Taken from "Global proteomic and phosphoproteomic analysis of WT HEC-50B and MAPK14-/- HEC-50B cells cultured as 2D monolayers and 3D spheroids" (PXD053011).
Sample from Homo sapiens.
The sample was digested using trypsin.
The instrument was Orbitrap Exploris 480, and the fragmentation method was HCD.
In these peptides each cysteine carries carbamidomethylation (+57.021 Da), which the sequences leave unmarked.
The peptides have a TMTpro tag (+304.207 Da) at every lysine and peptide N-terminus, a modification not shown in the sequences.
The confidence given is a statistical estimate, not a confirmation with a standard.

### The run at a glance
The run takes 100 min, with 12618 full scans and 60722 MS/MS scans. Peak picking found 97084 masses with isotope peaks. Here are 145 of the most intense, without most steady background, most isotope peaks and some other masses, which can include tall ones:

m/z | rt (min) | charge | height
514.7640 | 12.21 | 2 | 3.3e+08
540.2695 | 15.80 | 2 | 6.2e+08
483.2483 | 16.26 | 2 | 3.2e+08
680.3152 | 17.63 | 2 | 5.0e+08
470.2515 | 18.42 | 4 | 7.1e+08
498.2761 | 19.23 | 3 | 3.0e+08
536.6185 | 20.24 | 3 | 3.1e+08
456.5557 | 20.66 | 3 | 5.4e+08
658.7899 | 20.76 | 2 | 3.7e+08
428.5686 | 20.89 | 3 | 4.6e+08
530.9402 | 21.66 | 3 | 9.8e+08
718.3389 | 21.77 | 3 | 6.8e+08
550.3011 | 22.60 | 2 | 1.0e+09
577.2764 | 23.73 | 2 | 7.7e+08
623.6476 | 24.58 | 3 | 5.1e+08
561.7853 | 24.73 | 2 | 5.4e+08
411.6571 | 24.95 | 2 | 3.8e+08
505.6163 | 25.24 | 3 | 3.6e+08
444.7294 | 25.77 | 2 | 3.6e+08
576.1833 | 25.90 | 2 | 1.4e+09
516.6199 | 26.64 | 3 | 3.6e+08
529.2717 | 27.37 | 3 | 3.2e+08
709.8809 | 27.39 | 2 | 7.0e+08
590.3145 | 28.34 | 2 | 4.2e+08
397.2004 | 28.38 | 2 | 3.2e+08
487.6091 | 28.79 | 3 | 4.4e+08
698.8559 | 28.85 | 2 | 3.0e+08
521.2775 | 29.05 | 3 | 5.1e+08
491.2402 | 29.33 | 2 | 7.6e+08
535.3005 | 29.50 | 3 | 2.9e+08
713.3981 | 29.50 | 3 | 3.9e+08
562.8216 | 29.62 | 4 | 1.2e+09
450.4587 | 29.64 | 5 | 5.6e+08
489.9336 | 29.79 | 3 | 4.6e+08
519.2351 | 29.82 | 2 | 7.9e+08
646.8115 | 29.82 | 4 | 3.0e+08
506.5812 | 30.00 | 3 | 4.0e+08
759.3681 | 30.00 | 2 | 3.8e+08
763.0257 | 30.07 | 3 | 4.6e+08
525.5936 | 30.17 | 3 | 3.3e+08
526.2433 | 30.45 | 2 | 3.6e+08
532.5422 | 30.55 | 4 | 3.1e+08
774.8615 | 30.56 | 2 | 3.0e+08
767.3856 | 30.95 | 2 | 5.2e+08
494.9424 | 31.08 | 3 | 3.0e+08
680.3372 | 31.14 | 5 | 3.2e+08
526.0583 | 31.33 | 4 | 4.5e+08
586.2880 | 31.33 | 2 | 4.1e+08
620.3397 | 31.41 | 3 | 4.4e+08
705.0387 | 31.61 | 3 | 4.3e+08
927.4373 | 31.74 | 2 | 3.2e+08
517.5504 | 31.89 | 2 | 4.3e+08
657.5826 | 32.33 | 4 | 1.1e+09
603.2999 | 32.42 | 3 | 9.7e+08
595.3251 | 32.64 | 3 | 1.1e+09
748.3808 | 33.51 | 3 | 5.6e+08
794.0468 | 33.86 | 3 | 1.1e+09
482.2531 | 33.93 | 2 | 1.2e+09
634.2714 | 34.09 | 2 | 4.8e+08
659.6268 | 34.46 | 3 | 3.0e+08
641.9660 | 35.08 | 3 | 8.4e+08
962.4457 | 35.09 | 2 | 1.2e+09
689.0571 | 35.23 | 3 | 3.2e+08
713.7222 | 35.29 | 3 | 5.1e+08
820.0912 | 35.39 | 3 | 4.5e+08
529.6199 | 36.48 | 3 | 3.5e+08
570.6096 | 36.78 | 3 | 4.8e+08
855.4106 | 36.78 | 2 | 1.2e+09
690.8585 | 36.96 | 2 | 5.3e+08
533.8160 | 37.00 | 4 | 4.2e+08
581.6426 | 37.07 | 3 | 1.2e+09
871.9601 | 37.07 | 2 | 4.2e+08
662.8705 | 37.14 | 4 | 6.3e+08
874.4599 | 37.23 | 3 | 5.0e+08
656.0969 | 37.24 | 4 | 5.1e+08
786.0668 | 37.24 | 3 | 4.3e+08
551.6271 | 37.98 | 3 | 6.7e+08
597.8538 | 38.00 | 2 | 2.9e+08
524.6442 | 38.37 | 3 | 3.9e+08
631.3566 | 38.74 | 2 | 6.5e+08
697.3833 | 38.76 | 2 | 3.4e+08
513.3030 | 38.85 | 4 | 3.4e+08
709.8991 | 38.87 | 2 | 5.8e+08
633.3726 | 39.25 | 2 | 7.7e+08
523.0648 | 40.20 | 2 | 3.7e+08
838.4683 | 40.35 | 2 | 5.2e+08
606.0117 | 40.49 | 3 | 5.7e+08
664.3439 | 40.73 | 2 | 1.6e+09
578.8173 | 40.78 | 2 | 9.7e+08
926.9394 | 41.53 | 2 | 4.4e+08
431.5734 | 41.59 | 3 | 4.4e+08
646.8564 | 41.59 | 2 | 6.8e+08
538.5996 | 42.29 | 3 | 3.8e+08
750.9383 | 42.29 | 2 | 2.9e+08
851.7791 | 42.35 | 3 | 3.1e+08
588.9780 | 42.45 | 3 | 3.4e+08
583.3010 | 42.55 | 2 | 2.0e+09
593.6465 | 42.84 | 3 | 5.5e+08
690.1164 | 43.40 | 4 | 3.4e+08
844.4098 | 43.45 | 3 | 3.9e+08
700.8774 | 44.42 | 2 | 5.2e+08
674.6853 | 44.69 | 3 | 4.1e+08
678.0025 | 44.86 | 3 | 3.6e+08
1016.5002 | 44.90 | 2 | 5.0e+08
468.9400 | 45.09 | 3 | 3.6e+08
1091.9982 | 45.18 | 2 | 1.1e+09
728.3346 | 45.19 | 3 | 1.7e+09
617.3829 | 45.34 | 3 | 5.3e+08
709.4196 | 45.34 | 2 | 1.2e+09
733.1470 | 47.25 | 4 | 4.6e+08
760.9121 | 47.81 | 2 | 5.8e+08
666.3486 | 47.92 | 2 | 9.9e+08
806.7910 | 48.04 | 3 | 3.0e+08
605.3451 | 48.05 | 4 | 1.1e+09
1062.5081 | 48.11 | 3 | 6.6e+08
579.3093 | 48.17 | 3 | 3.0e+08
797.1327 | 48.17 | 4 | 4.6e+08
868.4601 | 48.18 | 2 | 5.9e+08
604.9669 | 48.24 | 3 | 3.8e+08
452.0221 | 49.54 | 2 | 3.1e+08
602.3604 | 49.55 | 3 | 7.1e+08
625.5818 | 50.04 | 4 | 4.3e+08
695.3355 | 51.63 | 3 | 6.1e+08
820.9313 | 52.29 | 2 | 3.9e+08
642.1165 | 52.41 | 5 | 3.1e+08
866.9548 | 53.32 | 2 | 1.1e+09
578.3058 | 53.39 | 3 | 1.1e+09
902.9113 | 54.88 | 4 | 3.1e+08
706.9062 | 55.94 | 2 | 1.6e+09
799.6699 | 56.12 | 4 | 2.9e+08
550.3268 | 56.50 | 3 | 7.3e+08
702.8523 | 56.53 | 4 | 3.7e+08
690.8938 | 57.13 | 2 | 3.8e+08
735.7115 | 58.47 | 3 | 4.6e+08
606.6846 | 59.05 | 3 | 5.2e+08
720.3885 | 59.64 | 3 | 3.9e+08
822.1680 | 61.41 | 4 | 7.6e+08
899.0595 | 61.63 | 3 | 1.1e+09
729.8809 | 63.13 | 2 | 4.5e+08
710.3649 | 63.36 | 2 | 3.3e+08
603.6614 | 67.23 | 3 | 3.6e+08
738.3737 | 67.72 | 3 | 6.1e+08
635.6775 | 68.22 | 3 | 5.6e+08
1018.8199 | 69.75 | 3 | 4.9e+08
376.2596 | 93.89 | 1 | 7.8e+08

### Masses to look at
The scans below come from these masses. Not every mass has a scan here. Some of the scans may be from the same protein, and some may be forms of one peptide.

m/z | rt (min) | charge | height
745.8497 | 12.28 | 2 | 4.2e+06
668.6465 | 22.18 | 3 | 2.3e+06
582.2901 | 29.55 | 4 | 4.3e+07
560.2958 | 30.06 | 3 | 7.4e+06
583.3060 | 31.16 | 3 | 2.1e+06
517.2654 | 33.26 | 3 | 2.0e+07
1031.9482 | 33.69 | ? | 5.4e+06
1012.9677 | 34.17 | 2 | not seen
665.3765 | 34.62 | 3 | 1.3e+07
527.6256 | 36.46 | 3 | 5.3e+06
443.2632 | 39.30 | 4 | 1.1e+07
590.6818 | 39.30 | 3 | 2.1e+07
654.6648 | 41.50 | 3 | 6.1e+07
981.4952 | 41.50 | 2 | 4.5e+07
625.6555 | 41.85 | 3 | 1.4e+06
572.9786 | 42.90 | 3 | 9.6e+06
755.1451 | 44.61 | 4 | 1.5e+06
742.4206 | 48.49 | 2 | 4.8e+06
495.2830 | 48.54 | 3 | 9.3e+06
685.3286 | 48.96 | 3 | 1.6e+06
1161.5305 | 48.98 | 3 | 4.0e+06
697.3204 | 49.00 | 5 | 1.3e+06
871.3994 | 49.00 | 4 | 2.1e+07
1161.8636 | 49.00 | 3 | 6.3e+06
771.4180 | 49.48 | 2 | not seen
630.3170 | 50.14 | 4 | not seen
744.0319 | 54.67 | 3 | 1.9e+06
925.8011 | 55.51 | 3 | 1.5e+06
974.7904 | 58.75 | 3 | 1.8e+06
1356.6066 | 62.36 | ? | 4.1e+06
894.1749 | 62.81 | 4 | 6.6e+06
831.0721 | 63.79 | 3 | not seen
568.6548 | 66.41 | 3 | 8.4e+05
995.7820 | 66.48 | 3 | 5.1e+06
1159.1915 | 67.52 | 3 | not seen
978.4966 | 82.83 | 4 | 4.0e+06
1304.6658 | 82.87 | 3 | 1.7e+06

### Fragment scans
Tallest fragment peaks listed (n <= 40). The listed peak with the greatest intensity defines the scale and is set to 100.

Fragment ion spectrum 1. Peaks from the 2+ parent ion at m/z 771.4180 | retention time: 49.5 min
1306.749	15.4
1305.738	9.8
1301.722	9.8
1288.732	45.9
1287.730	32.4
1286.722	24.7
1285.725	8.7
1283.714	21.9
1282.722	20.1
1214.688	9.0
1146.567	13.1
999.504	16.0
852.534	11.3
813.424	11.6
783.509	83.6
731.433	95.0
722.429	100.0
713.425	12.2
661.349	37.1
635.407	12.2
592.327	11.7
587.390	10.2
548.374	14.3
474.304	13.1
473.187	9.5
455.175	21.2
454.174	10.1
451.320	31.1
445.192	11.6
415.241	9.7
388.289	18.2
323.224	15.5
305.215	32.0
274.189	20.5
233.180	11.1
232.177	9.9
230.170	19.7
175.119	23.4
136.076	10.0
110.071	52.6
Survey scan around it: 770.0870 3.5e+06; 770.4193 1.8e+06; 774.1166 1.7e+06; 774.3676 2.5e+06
Marked peaks: 175.12 = y1; 305.22 = intact tag; 474.30 = y4; 587.39 = y5; 592.33 = b3; 661.35 = b4-98; 722.43 = precursor-98^2; 783.51 = y7; 852.53 = y8-98
Top candidate: SAES[Phospho]PVLVVTR
ID confidence: 99%
Alternative assignments: none in contention

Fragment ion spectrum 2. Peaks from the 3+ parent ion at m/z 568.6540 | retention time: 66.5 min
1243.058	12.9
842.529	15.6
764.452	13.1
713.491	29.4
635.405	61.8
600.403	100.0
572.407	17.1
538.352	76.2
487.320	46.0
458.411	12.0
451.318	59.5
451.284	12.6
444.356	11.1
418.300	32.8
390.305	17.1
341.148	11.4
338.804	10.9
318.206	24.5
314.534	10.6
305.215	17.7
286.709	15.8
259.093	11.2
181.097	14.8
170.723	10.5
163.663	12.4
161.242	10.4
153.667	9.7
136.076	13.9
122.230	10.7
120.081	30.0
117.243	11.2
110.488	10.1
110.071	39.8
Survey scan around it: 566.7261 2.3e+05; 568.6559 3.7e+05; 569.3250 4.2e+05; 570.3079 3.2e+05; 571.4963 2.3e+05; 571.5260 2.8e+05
Marked peaks: 259.09 = EE internal; 305.22 = intact tag; 318.21 = y3^2; 390.31 = a1; 418.30 = b1; 451.32 = y1; 487.32 = b2-98; 538.35 = y2; 600.40 = b3-98; 635.41 = y3; 713.49 = b4-98; 764.45 = y4; 842.53 = b5-98
Top candidate: IS[Phospho]ILEEPSK
ID confidence: 99%
Alternative assignments: none in contention

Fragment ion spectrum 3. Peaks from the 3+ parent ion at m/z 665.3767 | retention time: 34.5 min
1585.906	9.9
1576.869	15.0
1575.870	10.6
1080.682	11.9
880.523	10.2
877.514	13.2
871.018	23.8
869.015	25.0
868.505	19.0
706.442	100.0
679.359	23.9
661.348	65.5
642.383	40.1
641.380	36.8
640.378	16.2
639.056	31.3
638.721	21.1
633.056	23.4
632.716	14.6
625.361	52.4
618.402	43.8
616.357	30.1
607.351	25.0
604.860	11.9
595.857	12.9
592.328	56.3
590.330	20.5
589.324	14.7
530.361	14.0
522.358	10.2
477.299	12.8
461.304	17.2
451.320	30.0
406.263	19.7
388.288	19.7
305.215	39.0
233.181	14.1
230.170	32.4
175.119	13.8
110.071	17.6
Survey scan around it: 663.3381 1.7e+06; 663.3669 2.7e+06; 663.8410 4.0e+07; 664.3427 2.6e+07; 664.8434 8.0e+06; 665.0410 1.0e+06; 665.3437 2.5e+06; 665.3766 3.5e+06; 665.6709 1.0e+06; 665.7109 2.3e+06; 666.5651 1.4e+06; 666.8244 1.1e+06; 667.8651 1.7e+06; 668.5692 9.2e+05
Marked peaks: 305.22 = intact tag; 406.26 = b1; 451.32 = y1; 477.30 = b2; 522.36 = y2; 592.33 = b3; 595.86 = b6-98^2; 618.40 = y6^2; 632.72 = precursor-98^3; 661.35 = b4-98; 706.44 = y4
Top candidate: TADS[Phospho]PKPSAK
ID confidence: 99%
Alternative assignments: none in contention

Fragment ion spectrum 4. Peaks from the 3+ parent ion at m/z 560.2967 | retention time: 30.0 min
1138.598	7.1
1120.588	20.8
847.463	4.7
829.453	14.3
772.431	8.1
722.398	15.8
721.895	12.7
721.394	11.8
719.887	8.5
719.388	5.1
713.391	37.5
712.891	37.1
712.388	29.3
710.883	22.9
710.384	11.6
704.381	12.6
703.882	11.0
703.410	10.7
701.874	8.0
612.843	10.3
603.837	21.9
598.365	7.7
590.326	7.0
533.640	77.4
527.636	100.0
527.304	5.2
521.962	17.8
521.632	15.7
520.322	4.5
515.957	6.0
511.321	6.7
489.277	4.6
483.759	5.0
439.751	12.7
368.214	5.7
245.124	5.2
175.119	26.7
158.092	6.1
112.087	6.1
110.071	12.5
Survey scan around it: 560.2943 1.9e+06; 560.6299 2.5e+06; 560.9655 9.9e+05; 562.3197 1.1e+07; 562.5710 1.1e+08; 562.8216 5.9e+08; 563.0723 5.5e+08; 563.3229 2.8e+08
Marked peaks: 110.07 = immonium H; 112.09 = immonium R-17; 158.09 = y1-17; 175.12 = y1; 245.12 = y2-17; 368.21 = b4-17^2; 439.75 = b6-98^2; 483.76 = y9-98^2; 489.28 = y4; 527.64 = precursor-98^3; 590.33 = y5; 598.37 = b3-17; 603.84 = b9-98^2; 703.41 = y6; 703.88 = b11-98^2; 704.38 = b11-98^2 M+1; 772.43 = y7-98; 829.45 = y8-98; 1120.59 = y11-98
Top candidate: RPGHGS[Phospho]LTNISR
ID confidence: 99%
Alternative assignments: none in contention

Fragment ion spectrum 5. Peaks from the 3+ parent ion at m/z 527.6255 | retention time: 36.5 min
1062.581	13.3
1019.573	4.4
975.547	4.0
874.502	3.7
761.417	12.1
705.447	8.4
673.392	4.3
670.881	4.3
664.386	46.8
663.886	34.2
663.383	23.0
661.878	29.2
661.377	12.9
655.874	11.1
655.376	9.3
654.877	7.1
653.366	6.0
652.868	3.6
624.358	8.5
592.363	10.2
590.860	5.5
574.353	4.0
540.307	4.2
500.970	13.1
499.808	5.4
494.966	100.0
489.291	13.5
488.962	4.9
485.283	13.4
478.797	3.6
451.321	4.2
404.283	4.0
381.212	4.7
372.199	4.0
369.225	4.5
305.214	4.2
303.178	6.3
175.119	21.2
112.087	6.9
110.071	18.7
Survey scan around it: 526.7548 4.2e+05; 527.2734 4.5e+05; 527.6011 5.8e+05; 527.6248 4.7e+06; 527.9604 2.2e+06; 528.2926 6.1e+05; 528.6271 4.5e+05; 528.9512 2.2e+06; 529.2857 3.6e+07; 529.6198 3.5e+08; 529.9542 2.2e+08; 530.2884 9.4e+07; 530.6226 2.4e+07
Marked peaks: 110.07 = immonium H; 112.09 = immonium R-17; 175.12 = y1; 303.18 = y2; 305.21 = intact tag; 372.20 = y3-98; 404.28 = b1; 485.28 = y4-98; 494.97 = precursor-98^3; 499.81 = b6^2; 540.31 = y9-98^2; 574.35 = b3-18; 590.86 = b8-98^2; 592.36 = b3; 705.45 = b4
Top candidate: VSTLHRLS[Phospho]QR
ID confidence: 99%
Alternative assignments: none in contention

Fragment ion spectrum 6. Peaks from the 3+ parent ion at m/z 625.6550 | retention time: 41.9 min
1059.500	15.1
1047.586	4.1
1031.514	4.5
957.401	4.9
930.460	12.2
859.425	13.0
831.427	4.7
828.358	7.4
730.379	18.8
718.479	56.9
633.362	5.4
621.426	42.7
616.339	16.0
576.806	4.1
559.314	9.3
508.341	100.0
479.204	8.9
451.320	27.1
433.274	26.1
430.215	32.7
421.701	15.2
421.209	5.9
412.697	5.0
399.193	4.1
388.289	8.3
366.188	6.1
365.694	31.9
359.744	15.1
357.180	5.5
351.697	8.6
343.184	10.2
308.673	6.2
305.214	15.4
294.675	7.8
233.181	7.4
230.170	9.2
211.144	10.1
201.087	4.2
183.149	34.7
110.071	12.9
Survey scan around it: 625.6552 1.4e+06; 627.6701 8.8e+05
Marked peaks: 183.15 = PL-28 internal; 201.09 = EA internal; 211.14 = PL internal; 305.21 = intact tag; 359.74 = y4^2; 433.27 = b1; 451.32 = y1; 508.34 = y2; 559.31 = b3-98; 616.34 = b4-98; 621.43 = y3; 718.48 = y4; 730.38 = b5-98; 828.36 = b5; 859.43 = b6-98; 930.46 = b7-98; 957.40 = b6; 1059.50 = b8-98
Top candidate: QGS[Phospho]GNEAEPLGK
ID confidence: 99%
Alternative assignments: none in contention

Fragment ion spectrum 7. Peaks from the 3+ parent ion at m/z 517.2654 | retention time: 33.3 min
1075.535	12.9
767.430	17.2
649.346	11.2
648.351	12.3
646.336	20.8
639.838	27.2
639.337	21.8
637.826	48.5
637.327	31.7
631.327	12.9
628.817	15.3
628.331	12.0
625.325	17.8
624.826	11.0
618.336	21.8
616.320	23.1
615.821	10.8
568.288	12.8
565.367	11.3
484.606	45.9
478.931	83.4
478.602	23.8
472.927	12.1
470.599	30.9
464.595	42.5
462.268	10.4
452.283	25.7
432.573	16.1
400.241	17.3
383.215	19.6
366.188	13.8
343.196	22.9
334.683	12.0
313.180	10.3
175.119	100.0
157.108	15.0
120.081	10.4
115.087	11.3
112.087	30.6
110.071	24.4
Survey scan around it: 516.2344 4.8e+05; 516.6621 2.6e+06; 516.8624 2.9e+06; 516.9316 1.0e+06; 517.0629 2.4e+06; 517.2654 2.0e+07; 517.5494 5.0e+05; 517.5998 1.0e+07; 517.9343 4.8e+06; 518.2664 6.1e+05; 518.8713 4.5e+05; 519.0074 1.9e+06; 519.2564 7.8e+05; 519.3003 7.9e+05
Marked peaks: 112.09 = immonium R-17; 120.08 = immonium F; 157.11 = y1-18; 175.12 = y1; 343.20 = y5-98^2; 400.24 = y3-98; 452.28 = b1; 462.27 = b5^2; 484.61 = precursor-98^3; 565.37 = b2; 767.43 = b4
Top candidate: FISDRES[Phospho]RR
ID confidence: 99%
Alternative assignments: none in contention

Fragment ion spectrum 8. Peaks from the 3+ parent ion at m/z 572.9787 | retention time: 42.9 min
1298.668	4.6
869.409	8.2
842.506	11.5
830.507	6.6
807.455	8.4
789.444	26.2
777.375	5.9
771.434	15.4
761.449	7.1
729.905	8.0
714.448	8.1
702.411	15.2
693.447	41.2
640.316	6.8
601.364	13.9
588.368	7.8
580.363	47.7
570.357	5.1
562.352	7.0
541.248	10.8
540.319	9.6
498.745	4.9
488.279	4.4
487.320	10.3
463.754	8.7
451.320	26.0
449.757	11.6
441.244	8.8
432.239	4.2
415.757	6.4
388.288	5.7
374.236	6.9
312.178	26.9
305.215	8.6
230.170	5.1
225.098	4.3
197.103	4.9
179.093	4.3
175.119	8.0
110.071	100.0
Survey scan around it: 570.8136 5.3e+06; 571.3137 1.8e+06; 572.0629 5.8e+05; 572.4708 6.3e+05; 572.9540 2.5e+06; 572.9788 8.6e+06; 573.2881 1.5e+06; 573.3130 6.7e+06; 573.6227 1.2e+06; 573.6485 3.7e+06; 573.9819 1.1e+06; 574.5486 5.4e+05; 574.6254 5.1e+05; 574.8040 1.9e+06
Marked peaks: 110.07 = immonium H; 197.10 = SH-28 internal; 225.10 = SH internal; 305.22 = intact tag; 415.76 = y4^2; 451.32 = y1; 463.75 = b6-98^2; 487.32 = b2-98; 540.32 = precursor-98^3; 562.35 = y2-18; 580.36 = y2; 588.37 = b3-98; 693.45 = y3; 702.41 = b4-98; 789.44 = b5-98; 830.51 = y4; 869.41 = b5-18
Top candidate: S[Phospho]LTNSHLEK
ID confidence: 90%
Alternative assignments: SLT[Phospho]NSHLEK (5%)
The site of the modification is ambiguous.

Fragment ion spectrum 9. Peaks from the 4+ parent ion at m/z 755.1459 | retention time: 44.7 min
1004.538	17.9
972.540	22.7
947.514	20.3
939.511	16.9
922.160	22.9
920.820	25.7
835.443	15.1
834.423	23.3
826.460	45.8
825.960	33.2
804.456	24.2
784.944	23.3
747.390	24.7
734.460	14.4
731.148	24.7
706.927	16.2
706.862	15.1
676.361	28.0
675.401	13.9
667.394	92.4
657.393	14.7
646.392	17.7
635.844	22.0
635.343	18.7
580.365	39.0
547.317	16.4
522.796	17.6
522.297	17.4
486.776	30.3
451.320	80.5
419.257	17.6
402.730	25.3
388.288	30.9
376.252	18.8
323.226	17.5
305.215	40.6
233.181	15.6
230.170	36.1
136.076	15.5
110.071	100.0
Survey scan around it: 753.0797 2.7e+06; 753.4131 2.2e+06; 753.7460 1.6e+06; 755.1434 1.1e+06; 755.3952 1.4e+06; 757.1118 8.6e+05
Marked peaks: 110.07 = immonium H; 305.22 = intact tag; 402.73 = y4^2; 419.26 = b1; 451.32 = y1; 486.78 = y6^2; 522.30 = y7^2; 522.80 = y7^2 M+1; 547.32 = b2; 580.37 = y2; 635.34 = y9^2; 635.84 = y9^2 M+1; 667.39 = y3; 676.36 = b3; 734.46 = LGMK internal; 747.39 = b4; 804.46 = y4; 825.96 = b10-98^2; 826.46 = b10-98^2 M+1; 834.42 = b5; 947.51 = b6; 972.54 = y6; 1004.54 = b7
Top candidate: NQEASLGMKT[Phospho]PEAPAHSEK
ID confidence: 99%
Alternative assignments: none in contention

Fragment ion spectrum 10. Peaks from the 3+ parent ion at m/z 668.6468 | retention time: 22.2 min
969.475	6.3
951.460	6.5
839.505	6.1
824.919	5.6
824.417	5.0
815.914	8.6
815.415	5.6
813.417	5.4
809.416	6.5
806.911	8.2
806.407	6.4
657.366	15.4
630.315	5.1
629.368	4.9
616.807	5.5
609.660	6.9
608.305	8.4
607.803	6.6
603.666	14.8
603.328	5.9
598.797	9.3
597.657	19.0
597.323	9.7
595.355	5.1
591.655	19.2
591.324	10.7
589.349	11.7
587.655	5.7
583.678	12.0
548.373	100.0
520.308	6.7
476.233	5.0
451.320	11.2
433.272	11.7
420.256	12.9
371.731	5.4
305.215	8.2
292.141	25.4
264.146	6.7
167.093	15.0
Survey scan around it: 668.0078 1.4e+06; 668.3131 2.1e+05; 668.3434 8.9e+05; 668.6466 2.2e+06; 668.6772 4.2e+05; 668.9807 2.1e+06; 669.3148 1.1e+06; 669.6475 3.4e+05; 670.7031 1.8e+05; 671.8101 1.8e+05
Marked peaks: 305.22 = intact tag; 520.31 = b3; 629.37 = a4; 657.37 = b4; 813.42 = b6-18
Top candidate: SGAHSSAS[Phospho]PPRS[Phospho]RSR
ID confidence: 10%
Alternative assignments: SGAHSS[Phospho]AS[Phospho]PPRSRSR (10%); SGAHSSAS[Phospho]PPRSRS[Phospho]R (10%); SGAHS[Phospho]SAS[Phospho]PPRSRSR (5%)
The site of the modification is ambiguous.

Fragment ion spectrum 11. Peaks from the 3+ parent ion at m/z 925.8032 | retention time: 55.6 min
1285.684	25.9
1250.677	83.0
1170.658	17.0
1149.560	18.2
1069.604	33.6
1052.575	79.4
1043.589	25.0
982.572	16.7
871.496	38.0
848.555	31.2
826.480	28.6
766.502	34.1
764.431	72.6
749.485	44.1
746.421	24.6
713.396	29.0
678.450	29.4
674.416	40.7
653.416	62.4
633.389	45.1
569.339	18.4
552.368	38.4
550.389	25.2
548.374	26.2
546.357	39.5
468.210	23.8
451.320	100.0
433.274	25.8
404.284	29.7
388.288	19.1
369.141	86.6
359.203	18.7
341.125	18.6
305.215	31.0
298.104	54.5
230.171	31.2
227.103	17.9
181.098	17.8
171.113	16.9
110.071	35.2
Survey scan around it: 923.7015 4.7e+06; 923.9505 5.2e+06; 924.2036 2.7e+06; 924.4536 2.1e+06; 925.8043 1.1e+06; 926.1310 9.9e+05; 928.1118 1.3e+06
Marked peaks: 305.22 = intact tag; 359.20 = y3; 433.27 = b1; 546.36 = b2; 569.34 = y5; 674.42 = b3; 713.40 = y7; 826.48 = y8; 871.50 = b5-98; 1052.58 = y10; 1069.60 = b7-98; 1149.56 = b7-18; 1250.68 = y12
Top candidate: QLQQS[Phospho]PTPTCPTPELGSPLPSR
ID confidence: 90%
Alternative assignments: none in contention

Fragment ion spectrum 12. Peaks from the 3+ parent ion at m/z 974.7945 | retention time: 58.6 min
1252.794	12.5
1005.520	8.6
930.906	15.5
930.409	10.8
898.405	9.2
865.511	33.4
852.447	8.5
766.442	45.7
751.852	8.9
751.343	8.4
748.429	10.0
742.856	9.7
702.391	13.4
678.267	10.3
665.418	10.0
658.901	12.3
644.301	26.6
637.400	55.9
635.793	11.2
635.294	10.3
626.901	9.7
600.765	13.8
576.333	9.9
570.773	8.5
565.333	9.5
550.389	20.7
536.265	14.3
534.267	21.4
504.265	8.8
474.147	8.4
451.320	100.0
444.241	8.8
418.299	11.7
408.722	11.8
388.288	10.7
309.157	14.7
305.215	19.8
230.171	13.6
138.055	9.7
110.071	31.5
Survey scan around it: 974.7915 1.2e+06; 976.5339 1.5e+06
Marked peaks: 110.07 = immonium H; 305.22 = intact tag; 408.72 = b4^2; 418.30 = b1; 444.24 = b5^2; 451.32 = y1; 474.15 = DQDD internal; 536.27 = b7-98^2; 565.33 = b2; 637.40 = y2; 644.30 = b9-98^2; 702.39 = b3; 748.43 = y3-18; 751.34 = b11-98^2; 766.44 = y3; 865.51 = y4; 930.41 = b14-98^2; 930.91 = b14-98^2 M+1
Top candidate: LM[Oxidation]HNAS[Phospho]DSEVDQDDVVEWK picked at isotope +1
ID confidence: 95%
Alternative assignments: none in contention

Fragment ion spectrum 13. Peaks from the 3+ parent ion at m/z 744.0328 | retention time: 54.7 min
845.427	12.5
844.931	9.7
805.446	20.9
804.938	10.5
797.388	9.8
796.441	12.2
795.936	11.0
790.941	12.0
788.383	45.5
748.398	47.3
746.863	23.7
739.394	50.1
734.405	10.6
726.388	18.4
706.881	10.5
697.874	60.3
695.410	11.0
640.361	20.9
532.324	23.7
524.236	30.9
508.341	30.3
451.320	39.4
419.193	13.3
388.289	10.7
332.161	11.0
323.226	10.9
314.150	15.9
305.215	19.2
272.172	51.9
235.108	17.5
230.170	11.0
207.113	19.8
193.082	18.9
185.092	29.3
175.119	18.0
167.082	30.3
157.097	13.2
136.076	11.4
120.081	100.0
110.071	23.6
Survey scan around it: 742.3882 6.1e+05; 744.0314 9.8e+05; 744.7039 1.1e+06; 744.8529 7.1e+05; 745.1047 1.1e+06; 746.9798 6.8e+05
Marked peaks: 120.08 = immonium F; 157.10 = PS-28 internal; 167.08 = PS-18 internal; 185.09 = PS internal; 193.08 = y2; 207.11 = SF-28 internal; 235.11 = SF internal; 305.22 = intact tag; 314.15 = PSF-18 internal; 332.16 = PSF internal; 419.19 = PSFS internal; 524.24 = y5; 532.32 = b4-98^2; 640.36 = b6-98^2; 697.87 = b7-98^2; 746.86 = b7^2; 748.40 = b8-98^2; 788.38 = b8-18^2; 797.39 = b8^2; 804.94 = b9-98^2; 844.93 = b9-18^2; 845.43 = b9-17^2
Top candidate: KQS[Phospho]ESEDTLPSFSS
ID confidence: 80%
Alternative assignments: KQSES[Phospho]EDTLPSFSS (10%)
The site of the modification is ambiguous.

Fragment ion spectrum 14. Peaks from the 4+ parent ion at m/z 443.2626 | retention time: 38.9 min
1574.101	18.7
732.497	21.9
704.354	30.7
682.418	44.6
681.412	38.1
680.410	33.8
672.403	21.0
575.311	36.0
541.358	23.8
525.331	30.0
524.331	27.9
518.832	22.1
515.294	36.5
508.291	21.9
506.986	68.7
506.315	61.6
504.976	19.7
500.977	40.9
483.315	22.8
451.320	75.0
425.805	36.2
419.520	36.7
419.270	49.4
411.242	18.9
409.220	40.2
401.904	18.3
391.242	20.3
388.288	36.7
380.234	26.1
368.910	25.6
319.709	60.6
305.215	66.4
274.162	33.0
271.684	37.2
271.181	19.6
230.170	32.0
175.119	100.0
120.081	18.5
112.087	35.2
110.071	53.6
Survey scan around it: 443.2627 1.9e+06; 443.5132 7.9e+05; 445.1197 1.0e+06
Marked peaks: 112.09 = immonium R-17; 175.12 = y1; 271.18 = y4^2; 305.22 = intact tag; 319.71 = y5^2; 425.81 = b2^2; 483.32 = b3^2; 524.33 = y4-17; 541.36 = y4
Top candidate: KIDS[Phospho]PPIRR
ID confidence: 99%
Alternative assignments: none in contention

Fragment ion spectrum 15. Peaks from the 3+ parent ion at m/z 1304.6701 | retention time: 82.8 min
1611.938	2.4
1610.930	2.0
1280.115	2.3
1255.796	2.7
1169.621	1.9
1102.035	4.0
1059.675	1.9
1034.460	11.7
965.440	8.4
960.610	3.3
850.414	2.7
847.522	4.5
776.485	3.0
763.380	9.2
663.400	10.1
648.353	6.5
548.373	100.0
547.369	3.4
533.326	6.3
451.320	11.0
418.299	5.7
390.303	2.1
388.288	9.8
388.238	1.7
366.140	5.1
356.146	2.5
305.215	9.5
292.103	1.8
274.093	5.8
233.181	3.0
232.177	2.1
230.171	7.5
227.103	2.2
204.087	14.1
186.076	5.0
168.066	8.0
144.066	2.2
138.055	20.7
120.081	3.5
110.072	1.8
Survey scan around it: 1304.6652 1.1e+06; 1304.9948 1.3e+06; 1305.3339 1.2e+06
Marked peaks: 120.08 = immonium F; 227.10 = PE internal; 305.22 = intact tag; 356.15 = PEE internal; 390.30 = a1; 418.30 = b1; 451.32 = y1; 533.33 = b2; 548.37 = y2; 648.35 = b3; 663.40 = y3; 763.38 = b4; 776.49 = y4; 847.52 = y5; 850.41 = b5; 960.61 = y6; 965.44 = b6; 1034.46 = b7-98; 1059.68 = y7; 1102.04 = b14-98^2; 1255.80 = y9; 1610.93 = y12; 1611.94 = y12 M+1
Top candidate: LDDDSDS[Phospho]PSFFEEKPEEPVVLALDPK picked at isotope +1
ID confidence: 90%
Alternative assignments: LDDDSDSPS[Phospho]FFEEKPEEPVVLALDPK picked at isotope +1 (5%)
The site of the modification is ambiguous.

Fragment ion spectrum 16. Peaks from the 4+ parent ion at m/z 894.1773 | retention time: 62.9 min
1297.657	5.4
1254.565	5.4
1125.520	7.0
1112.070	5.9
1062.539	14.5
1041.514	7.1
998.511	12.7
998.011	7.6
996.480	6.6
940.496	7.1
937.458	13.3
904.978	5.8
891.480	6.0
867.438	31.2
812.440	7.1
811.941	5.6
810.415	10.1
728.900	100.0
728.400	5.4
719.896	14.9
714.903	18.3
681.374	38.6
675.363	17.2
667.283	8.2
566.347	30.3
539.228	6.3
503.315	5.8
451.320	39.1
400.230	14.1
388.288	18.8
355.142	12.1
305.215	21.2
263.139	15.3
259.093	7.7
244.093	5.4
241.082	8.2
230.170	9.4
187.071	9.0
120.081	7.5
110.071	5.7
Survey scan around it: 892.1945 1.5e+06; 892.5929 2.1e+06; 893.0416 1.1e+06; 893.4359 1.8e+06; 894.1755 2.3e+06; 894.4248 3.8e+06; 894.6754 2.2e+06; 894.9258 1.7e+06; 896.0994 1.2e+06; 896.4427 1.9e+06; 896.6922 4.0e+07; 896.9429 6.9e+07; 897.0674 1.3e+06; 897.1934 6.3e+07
Marked peaks: 120.08 = immonium F; 187.07 = AD internal; 241.08 = EE-18 internal; 244.09 = DQ internal; 259.09 = EE internal; 305.22 = intact tag; 451.32 = y1; 503.32 = b2; 566.35 = y2; 675.36 = b4; 681.37 = y3; 719.90 = b8-18^2; 728.90 = b8^2; 810.42 = y4; 811.94 = b10-98^2; 812.44 = b10-98^2 M+1; 867.44 = y5; 904.98 = b11-98^2; 937.46 = b6; 940.50 = b12-98^2; 996.48 = y6; 998.01 = b13-98^2; 998.51 = b13-98^2 M+1; 1125.52 = y7; 1254.57 = y8
Top candidate: PTGDFDSKPS[Phospho]WADQVEEEGEDDK
ID confidence: 70%
Alternative assignments: PTGDFDS[Phospho]KPSWADQVEEEGEDDK (30%)
The site of the modification is ambiguous.

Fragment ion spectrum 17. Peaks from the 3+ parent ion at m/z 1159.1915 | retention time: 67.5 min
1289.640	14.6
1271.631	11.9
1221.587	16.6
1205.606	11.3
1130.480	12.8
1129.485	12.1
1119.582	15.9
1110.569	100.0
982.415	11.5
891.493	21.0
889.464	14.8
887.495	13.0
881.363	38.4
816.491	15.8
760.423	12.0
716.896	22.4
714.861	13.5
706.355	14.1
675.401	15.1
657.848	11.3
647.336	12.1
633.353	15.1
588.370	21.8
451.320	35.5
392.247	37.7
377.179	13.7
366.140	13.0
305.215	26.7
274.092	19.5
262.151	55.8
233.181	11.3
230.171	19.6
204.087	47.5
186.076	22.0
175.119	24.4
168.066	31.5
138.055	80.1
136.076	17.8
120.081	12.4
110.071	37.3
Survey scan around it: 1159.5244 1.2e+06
Marked peaks: 110.07 = immonium H; 120.08 = immonium F; 136.08 = immonium Y; 175.12 = y1; 262.15 = y2; 305.22 = intact tag; 377.18 = y3; 392.25 = b1; 588.37 = b3; 675.40 = b4; 714.86 = b11-98^2; 881.36 = y7; 891.49 = b6-98; 982.42 = y8; 1129.49 = y9; 1130.48 = y9 M+1
Top candidate: SPVSFS[Phospho]PTDHSLSTSSGSSIFTPEYDDSR picked at isotope +1
ID confidence: 80%
Alternative assignments: SPVSFSPTDHS[Phospho]LSTSSGSSIFTPEYDDSR picked at isotope +1 (5%)
The site of the modification is ambiguous.

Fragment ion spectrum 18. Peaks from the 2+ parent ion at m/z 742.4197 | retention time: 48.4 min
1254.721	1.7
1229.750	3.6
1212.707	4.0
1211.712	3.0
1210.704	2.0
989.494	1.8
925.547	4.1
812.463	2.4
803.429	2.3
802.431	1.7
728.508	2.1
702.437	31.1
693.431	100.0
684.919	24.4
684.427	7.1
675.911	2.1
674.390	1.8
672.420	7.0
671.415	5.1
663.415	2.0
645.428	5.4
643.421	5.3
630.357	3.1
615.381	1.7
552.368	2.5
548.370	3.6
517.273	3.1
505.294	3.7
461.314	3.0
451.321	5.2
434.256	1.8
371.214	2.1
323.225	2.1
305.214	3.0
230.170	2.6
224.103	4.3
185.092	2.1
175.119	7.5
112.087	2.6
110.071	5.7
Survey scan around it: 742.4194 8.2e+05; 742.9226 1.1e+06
Marked peaks: 112.09 = immonium R-17; 175.12 = y1; 305.21 = intact tag; 461.31 = b1; 517.27 = y5; 630.36 = y6; 643.42 = b3-98; 693.43 = precursor-98^2; 812.46 = y8-98; 925.55 = y9-98
Top candidate: RLS[Phospho]IIGPTSR
ID confidence: 99%
Alternative assignments: none in contention

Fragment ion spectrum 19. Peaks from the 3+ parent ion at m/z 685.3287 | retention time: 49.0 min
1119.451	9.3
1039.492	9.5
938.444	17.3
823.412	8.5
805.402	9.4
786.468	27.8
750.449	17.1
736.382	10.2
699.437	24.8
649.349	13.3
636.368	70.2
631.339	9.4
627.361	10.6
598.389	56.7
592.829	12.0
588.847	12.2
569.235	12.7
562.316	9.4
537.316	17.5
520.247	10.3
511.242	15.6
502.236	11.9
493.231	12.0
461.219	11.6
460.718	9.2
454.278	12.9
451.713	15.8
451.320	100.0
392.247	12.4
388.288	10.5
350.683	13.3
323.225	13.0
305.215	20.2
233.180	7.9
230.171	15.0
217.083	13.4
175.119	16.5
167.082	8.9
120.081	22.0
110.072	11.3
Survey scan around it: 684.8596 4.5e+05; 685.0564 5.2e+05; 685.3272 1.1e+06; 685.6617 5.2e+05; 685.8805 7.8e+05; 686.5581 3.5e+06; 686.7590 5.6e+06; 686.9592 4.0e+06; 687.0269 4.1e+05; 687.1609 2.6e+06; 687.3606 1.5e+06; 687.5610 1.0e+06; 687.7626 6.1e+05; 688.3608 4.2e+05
Marked peaks: 120.08 = immonium F; 217.08 = DT internal; 305.22 = intact tag; 392.25 = b1; 451.32 = y1; 562.32 = b3-98; 598.39 = y2; 649.35 = b4-98; 699.44 = y3; 736.38 = b5-98; 786.47 = y4; 823.41 = b6-98; 938.44 = b7-98; 1039.49 = b8-98; 1119.45 = b8-18
Top candidate: STS[Phospho]SSSDTMSTFK
ID confidence: 40%
Alternative assignments: ST[Phospho]SSSSDTMSTFK (20%); STSS[Phospho]SSDTMSTFK (15%); STSSS[Phospho]SDTMSTFK (10%)
The site of the modification is ambiguous.

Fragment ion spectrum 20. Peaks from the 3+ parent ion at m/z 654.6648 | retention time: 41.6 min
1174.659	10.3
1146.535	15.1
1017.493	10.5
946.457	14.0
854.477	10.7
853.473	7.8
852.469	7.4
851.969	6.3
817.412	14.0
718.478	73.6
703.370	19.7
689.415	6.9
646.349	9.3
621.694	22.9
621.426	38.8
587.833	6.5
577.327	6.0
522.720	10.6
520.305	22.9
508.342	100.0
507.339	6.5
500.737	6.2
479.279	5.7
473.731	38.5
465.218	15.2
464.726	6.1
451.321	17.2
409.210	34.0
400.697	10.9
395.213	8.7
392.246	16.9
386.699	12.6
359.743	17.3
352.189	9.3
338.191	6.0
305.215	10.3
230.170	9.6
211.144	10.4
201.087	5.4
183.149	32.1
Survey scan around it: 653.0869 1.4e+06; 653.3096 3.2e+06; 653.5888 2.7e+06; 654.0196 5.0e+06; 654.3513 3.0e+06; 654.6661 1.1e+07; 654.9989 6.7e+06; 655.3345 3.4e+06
Relative to scan 6, this peptide measures about 87.03 Da heavier. Recurring here: scan 6's y1, y2, y3, y4 and y4^2. Shifted by that mass: that scan's b1 to 520.31 (b2 here).
Marked peaks: 183.15 = PL-28 internal; 201.09 = EA internal; 211.14 = PL internal; 305.22 = intact tag; 359.74 = y4^2; 392.25 = b1; 451.32 = y1; 508.34 = y2; 520.31 = b2; 577.33 = b3; 621.43 = y3; 646.35 = b4-98; 703.37 = b5-98; 718.48 = y4; 817.41 = b6-98; 946.46 = b7-98; 1017.49 = b8-98; 1146.54 = b9-98
Top candidate: SQGS[Phospho]GNEAEPLGK
ID confidence: 99%
Alternative assignments: none in contention

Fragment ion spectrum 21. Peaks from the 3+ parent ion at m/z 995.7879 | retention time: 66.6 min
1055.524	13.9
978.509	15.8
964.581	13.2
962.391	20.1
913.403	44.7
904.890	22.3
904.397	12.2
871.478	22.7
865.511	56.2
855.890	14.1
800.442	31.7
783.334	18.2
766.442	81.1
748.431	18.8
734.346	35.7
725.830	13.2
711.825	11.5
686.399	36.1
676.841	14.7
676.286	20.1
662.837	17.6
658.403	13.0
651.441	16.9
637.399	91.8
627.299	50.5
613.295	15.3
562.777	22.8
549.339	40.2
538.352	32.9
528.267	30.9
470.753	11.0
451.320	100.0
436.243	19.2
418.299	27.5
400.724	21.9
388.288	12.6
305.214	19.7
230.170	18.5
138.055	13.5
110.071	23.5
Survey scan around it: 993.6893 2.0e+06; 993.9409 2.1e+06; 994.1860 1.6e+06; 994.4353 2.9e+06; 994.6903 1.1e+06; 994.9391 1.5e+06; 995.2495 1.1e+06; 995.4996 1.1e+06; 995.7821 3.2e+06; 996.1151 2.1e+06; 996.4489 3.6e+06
Marked peaks: 110.07 = immonium H; 305.21 = intact tag; 400.72 = b4^2; 418.30 = b1; 436.24 = b5^2; 451.32 = y1; 470.75 = b6-98^2; 528.27 = b7-98^2; 549.34 = b2; 637.40 = y2; 658.40 = a3; 676.29 = b9-98^2; 686.40 = b3; 748.43 = y3-18; 766.44 = y3; 783.33 = b11-98^2; 800.44 = b4; 865.51 = y4; 871.48 = b5; 962.39 = b14-98^2; 964.58 = y5; 1055.52 = b7-98
Top candidate: LMHNAS[Phospho]DS[Phospho]EVDQDDVVEWK
ID confidence: 90%
Alternative assignments: none in contention

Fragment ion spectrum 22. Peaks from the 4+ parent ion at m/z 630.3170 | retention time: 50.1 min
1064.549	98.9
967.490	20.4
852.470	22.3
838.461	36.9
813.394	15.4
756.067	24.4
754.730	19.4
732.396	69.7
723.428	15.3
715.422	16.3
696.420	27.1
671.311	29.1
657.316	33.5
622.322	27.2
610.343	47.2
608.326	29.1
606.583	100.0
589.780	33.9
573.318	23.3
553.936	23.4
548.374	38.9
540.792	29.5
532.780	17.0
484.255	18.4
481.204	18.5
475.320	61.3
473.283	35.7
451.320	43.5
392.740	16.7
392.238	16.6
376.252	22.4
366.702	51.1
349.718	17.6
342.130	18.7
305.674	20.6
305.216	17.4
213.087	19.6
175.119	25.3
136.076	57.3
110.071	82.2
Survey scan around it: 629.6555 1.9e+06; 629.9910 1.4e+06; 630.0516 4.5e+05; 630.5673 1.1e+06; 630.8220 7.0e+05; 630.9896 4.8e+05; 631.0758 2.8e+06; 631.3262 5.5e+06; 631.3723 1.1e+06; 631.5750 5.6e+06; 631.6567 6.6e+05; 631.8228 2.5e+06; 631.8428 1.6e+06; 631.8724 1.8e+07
Marked peaks: 110.07 = immonium H; 136.08 = immonium Y; 175.12 = y1; 213.09 = PD internal; 305.22 = intact tag; 305.67 = y5^2; 342.13 = PDE internal; 366.70 = b4-98^2; 473.28 = y4; 484.26 = y8^2; 532.78 = y9^2; 540.79 = b8-98^2; 589.78 = b8^2; 610.34 = y5; 622.32 = b9-98^2; 671.31 = b9^2; 723.43 = y6; 732.40 = b4-98; 852.47 = y7; 967.49 = y8; 1064.55 = y9
Top candidate: DRSS[Phospho]PPPGYIPDELHQVAR
ID confidence: 85%
Alternative assignments: DRS[Phospho]SPPPGYIPDELHQVAR (15%)
The site of the modification is ambiguous.

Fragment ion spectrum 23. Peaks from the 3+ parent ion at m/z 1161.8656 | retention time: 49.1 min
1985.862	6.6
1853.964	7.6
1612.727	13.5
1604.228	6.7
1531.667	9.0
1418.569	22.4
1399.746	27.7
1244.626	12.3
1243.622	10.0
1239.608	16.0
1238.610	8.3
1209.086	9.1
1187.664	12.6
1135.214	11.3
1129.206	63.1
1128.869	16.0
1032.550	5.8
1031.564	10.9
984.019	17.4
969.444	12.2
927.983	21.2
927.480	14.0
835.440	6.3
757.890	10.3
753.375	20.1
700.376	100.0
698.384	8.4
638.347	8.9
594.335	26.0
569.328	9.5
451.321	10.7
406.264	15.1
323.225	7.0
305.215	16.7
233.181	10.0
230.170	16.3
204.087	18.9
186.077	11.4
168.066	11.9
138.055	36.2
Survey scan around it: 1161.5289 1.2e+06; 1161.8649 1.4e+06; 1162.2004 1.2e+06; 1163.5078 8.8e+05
Marked peaks: 305.22 = intact tag; 406.26 = b1; 451.32 = y1; 569.33 = b2; 594.34 = y7^2; 638.35 = b3-98; 698.38 = y3; 700.38 = y9^2; 753.38 = b4-98; 757.89 = y10^2; 835.44 = y4; 927.48 = y13^2; 927.98 = y13^2 M+1; 969.44 = b6-98; 984.02 = y14^2; 1031.56 = y6; 1128.87 = precursor-98^3; 1129.21 = precursor-98^3 M+1; 1187.66 = y7; 1399.75 = y9; 1418.57 = b10-98; 1531.67 = b11-98; 1853.96 = y13; 1985.86 = b15-98
Top candidate: TYS[Phospho]DTDSCSDIPLEDPDRPVHCSK picked at isotope +1
ID confidence: 90%
Alternative assignments: TYSDT[Phospho]DSCSDIPLEDPDRPVHCSK picked at isotope +1 (5%)
The site of the modification is ambiguous.

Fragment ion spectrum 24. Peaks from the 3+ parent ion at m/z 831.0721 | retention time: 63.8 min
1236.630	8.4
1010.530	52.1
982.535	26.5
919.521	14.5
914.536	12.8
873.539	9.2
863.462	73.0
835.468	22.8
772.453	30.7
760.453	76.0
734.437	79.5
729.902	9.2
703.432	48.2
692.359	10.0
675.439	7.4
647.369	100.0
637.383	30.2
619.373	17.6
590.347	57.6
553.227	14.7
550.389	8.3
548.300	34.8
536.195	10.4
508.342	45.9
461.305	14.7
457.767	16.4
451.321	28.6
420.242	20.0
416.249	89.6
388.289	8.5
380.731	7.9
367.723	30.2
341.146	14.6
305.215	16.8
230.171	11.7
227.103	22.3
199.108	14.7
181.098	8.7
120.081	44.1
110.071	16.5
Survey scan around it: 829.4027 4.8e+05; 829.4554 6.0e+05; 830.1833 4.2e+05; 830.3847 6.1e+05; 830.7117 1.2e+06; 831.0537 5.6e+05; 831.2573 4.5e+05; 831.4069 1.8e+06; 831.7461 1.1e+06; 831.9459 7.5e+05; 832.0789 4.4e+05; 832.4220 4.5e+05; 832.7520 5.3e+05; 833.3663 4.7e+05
Marked peaks: 120.08 = immonium F; 199.11 = PE-28 internal; 227.10 = PE internal; 305.22 = intact tag; 341.15 = PEN internal; 367.72 = y4^2; 416.25 = y5^2; 451.32 = y1; 457.77 = y6-98^2; 461.31 = b2; 508.34 = y2; 590.35 = b3; 619.37 = y3-18; 637.38 = y3; 675.44 = a4; 692.36 = y10-98^2; 703.43 = b4; 734.44 = y4; 835.47 = a5; 863.46 = b5; 914.54 = y6-98; 982.54 = a6; 1010.53 = b6; 1236.63 = b8
Top candidate: GVELCFPENET[Phospho]PPEGK
ID confidence: 99%
Alternative assignments: none in contention

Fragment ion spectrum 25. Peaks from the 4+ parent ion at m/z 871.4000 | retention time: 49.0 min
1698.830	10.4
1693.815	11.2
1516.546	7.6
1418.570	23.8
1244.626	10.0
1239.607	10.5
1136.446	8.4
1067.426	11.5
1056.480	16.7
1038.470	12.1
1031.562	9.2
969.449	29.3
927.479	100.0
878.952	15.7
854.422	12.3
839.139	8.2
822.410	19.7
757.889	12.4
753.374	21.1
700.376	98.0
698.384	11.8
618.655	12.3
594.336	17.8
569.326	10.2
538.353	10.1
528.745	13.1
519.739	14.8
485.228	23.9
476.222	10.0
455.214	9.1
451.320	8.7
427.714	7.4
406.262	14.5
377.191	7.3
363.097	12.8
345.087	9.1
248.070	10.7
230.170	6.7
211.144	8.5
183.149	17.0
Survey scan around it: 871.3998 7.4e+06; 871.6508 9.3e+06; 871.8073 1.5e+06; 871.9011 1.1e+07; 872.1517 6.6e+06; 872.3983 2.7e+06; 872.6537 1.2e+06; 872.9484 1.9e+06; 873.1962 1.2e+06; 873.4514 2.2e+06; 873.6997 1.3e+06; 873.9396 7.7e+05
Marked peaks: 183.15 = IP-28 internal; 211.14 = IP internal; 248.07 = SC internal; 345.09 = DSC-18 internal; 363.10 = DSC internal; 406.26 = b1; 451.32 = y1; 455.21 = PLED internal; 538.35 = y2; 569.33 = b2; 594.34 = y7^2; 618.66 = y13^3; 698.38 = y3; 700.38 = y9^2; 753.37 = b4-98; 757.89 = y10^2; 822.41 = y11^2; 854.42 = b5-98; 878.95 = y12^2; 927.48 = y13^2; 969.45 = b6-98; 1031.56 = y6; 1056.48 = b7-98; 1067.43 = b6; 1136.45 = b7-18; 1418.57 = b10-98; 1516.55 = b10
Top candidate: TYS[Phospho]DTDSCSDIPLEDPDRPVHCSK
ID confidence: 95%
Alternative assignments: none in contention

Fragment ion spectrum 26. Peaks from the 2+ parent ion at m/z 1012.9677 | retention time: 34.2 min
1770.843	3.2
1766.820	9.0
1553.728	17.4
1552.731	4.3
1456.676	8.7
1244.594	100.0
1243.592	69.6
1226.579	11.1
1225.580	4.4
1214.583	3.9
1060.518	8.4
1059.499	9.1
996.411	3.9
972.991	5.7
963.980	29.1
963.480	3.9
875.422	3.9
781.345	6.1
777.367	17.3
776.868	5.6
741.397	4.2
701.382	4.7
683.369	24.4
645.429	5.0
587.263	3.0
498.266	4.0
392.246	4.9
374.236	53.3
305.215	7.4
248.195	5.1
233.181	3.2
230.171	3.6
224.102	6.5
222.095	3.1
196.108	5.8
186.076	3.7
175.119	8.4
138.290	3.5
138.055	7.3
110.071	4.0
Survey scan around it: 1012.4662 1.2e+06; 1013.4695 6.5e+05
Marked peaks: nothing assigned
Top candidate: none found

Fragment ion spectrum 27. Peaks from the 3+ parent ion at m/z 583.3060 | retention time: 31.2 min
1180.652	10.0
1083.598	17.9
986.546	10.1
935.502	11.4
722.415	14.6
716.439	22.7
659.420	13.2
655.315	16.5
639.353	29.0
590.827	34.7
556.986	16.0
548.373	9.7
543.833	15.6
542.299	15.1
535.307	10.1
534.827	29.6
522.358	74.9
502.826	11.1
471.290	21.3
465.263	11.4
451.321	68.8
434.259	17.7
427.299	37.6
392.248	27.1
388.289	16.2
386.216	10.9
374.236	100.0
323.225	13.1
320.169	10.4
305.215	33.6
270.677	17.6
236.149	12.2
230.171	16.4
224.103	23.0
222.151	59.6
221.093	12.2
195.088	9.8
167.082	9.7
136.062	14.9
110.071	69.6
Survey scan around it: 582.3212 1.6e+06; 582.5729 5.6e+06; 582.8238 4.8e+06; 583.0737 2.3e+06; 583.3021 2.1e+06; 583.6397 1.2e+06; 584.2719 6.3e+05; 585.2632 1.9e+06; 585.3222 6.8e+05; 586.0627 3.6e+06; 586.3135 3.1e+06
Marked peaks: 110.07 = immonium H; 305.22 = intact tag; 451.32 = y1; 471.29 = b2-98; 522.36 = y2; 659.42 = y3; 716.44 = y4; 722.42 = b5-98
Top candidate: S[Phospho]PPPGPDGHAK
ID confidence: 99%
Alternative assignments: none in contention

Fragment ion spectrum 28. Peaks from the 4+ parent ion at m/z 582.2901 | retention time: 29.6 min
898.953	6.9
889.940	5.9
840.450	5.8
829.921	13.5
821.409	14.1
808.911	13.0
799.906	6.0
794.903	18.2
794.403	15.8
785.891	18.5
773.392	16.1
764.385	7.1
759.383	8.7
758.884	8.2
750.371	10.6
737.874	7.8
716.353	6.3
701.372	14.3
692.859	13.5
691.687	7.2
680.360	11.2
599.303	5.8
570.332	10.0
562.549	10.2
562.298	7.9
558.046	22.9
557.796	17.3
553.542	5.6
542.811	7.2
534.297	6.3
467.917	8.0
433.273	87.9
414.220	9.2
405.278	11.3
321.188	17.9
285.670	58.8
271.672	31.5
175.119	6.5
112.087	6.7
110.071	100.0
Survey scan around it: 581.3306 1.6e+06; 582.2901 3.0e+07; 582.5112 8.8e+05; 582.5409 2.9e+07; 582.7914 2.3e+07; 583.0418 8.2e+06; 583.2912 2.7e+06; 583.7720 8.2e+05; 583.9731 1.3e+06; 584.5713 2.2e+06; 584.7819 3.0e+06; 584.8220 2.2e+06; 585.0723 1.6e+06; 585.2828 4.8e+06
Marked peaks: 110.07 = immonium H; 112.09 = immonium R-17; 175.12 = y1; 285.67 = b2^2; 321.19 = b3^2; 405.28 = a1; 414.22 = b5^2; 433.27 = b1; 542.81 = y10-98^2; 557.80 = precursor-98^4; 558.05 = precursor-98^4 M+1; 570.33 = b2; 701.37 = y13-98^2; 758.88 = y14-98^2; 759.38 = y14-98^2 M+1; 794.40 = y15-98^2; 794.90 = y15-98^2 M+1; 829.92 = y16-98^2
Top candidate: QHAADTSEARPFRGS[Phospho]VGR
ID confidence: 70%
Alternative assignments: QHAADTS[Phospho]EARPFRGSVGR (10%); QHAADT[Phospho]SEARPFRGSVGR (10%)
The site of the modification is ambiguous.

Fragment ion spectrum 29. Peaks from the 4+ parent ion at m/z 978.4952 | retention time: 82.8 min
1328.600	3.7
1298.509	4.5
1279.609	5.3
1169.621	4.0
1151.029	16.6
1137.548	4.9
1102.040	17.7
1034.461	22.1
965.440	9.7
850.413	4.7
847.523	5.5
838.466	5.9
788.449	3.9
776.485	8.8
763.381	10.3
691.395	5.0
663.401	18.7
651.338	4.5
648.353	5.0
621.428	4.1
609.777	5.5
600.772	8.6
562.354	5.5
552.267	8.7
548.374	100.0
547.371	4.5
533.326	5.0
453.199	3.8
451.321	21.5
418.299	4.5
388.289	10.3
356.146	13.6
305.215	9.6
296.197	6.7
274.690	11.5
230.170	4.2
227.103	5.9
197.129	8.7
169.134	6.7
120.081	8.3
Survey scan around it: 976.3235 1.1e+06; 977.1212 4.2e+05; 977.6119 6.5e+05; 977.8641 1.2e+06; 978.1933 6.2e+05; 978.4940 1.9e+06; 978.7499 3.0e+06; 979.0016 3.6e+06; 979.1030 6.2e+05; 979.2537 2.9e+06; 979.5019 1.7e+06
Marked peaks: 120.08 = immonium F; 169.13 = PV-28 internal; 197.13 = PV internal; 227.10 = PE internal; 274.69 = y2^2; 296.20 = PVV internal; 305.22 = intact tag; 356.15 = PEE internal; 418.30 = b1; 451.32 = y1; 453.20 = PEEP internal; 533.33 = b2; 548.37 = y2; 552.27 = PEEPV internal; 562.35 = EK internal; 648.35 = b3; 651.34 = PEEPVV internal; 663.40 = y3; 691.40 = EEK internal; 763.38 = b4; 776.49 = y4; 788.45 = EEKP internal; 838.47 = FEEK internal; 847.52 = y5; 850.41 = b5; 965.44 = b6; 1034.46 = b7-98; 1102.04 = b14-98^2; 1151.03 = b14^2; 1279.61 = b17-98^2; 1298.51 = b9-18; 1328.60 = b17^2
Top candidate: LDDDSDS[Phospho]PSFFEEKPEEPVVLALDPK
ID confidence: 95%
Alternative assignments: none in contention

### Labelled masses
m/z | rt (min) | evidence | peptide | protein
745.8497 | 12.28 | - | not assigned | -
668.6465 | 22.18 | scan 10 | SGAHSSAS[Phospho]PPRS[Phospho]RSR (only a guess) | NELFE, if the peptide is right
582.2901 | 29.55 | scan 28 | QHAADTSEARPFRGS[Phospho]VGR (site uncertain) | SPATS2L
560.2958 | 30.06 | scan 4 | RPGHGS[Phospho]LTNISR | SRGAP1
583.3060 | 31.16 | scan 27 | S[Phospho]PPPGPDGHAK | WDR4
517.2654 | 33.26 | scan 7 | FISDRES[Phospho]RR | SLC38A1
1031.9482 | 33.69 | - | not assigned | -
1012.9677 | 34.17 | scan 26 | not assigned | -
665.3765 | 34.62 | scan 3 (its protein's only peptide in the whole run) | TADS[Phospho]PKPSAK | MLLT1 (rests on one peptide)
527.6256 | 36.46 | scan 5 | VSTLHRLS[Phospho]QR | PLEKHA3
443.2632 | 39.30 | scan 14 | KIDS[Phospho]PPIRR | SRGAP1
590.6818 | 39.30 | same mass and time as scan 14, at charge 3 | KIDS[Phospho]PPIRR | SRGAP1
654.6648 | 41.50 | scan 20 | SQGS[Phospho]GNEAEPLGK | SPATS2L
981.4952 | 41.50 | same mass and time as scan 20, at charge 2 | SQGS[Phospho]GNEAEPLGK | SPATS2L
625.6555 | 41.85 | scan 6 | QGS[Phospho]GNEAEPLGK | SPATS2L
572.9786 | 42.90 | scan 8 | S[Phospho]LTNSHLEK (site uncertain) | SLC38A1
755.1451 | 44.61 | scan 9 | NQEASLGMKT[Phospho]PEAPAHSEK | SPATS2L
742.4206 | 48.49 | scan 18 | RLS[Phospho]IIGPTSR | MAP3K2
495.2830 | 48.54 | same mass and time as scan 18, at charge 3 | RLS[Phospho]IIGPTSR | MAP3K2
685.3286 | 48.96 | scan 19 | STS[Phospho]SSSDTMSTFK (site uncertain) | SRGAP1
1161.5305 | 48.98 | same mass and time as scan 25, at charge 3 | TYS[Phospho]DTDSCSDIPLEDPDRPVHCSK | PLEKHA3
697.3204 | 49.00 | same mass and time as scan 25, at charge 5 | TYS[Phospho]DTDSCSDIPLEDPDRPVHCSK | PLEKHA3
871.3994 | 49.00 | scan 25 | TYS[Phospho]DTDSCSDIPLEDPDRPVHCSK | PLEKHA3
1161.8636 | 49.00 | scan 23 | TYS[Phospho]DTDSCSDIPLEDPDRPVHCSK picked at isotope +1 (site uncertain) | PLEKHA3
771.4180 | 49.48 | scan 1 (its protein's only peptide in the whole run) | SAES[Phospho]PVLVVTR | ZNF407 (rests on one peptide)
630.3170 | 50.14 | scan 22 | DRSS[Phospho]PPPGYIPDELHQVAR (site uncertain) | MAP3K2
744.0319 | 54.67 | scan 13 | KQS[Phospho]ESEDTLPSFSS (site uncertain) | PLEKHA3
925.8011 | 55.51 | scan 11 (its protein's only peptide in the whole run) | QLQQS[Phospho]PTPTCPTPELGSPLPSR | CDAN1 (rests on one peptide)
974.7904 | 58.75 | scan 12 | LM[Oxidation]HNAS[Phospho]DSEVDQDDVVEWK picked at isotope +1 | ADNP
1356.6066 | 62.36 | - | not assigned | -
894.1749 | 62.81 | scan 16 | PTGDFDSKPS[Phospho]WADQVEEEGEDDK (site uncertain) | EIF3G
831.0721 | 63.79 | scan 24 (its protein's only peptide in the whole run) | GVELCFPENET[Phospho]PPEGK | ATR (rests on one peptide)
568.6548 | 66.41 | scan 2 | IS[Phospho]ILEEPSK | SPATS2L
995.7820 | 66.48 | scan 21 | LMHNAS[Phospho]DS[Phospho]EVDQDDVVEWK | ADNP
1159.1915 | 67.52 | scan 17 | SPVSFS[Phospho]PTDHSLSTSSGSSIFTPEYDDSR picked at isotope +1 (site uncertain) | MAP3K2
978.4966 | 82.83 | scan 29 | LDDDSDS[Phospho]PSFFEEKPEEPVVLALDPK | ADNP
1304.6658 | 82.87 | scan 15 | LDDDSDS[Phospho]PSFFEEKPEEPVVLALDPK picked at isotope +1 (site uncertain) | ADNP

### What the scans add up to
- Scans 2, 6, 9, 20 and 28: 5 peptides of SPATS2-like protein (SPATS2L, Q9NUQ6). These scans cover residues 134-142, 452-464, 489-507 and 512-529 of its 558 residues.
- Scans 4, 14 and 19: 3 peptides of SLIT-ROBO Rho GTPase-activating protein 1 (SRGAP1, Q7Z6B7). These scans cover residues 912-923, 929-937 and 1027-1039 of its 1085 residues.
- Scans 5, 13, 23 and 25: 3 peptides of Pleckstrin homology domain-containing family A member 3 (PLEKHA3, Q9HB20). These scans cover residues 229-238, 242-265 and 287-300 of its 300 residues.
- Scans 7 and 8: 2 peptides of Sodium-coupled neutral amino acid symporter 1 (SLC38A1, Q9H2H9). These scans cover residues 43-60 of its 487 residues.
- Scans 12, 15, 21 and 29: 2 peptides of Activity-dependent neuroprotector homeobox protein (ADNP, Q9H2P0). These scans cover residues 732-757 and 948-966 of its 1102 residues.
- Scans 17, 18 and 22: 3 peptides of Mitogen-activated protein kinase kinase kinase 2 (MAP3K2, Q9Y2U5). These scans cover residues 151-179 and 297-325 of its 619 residues.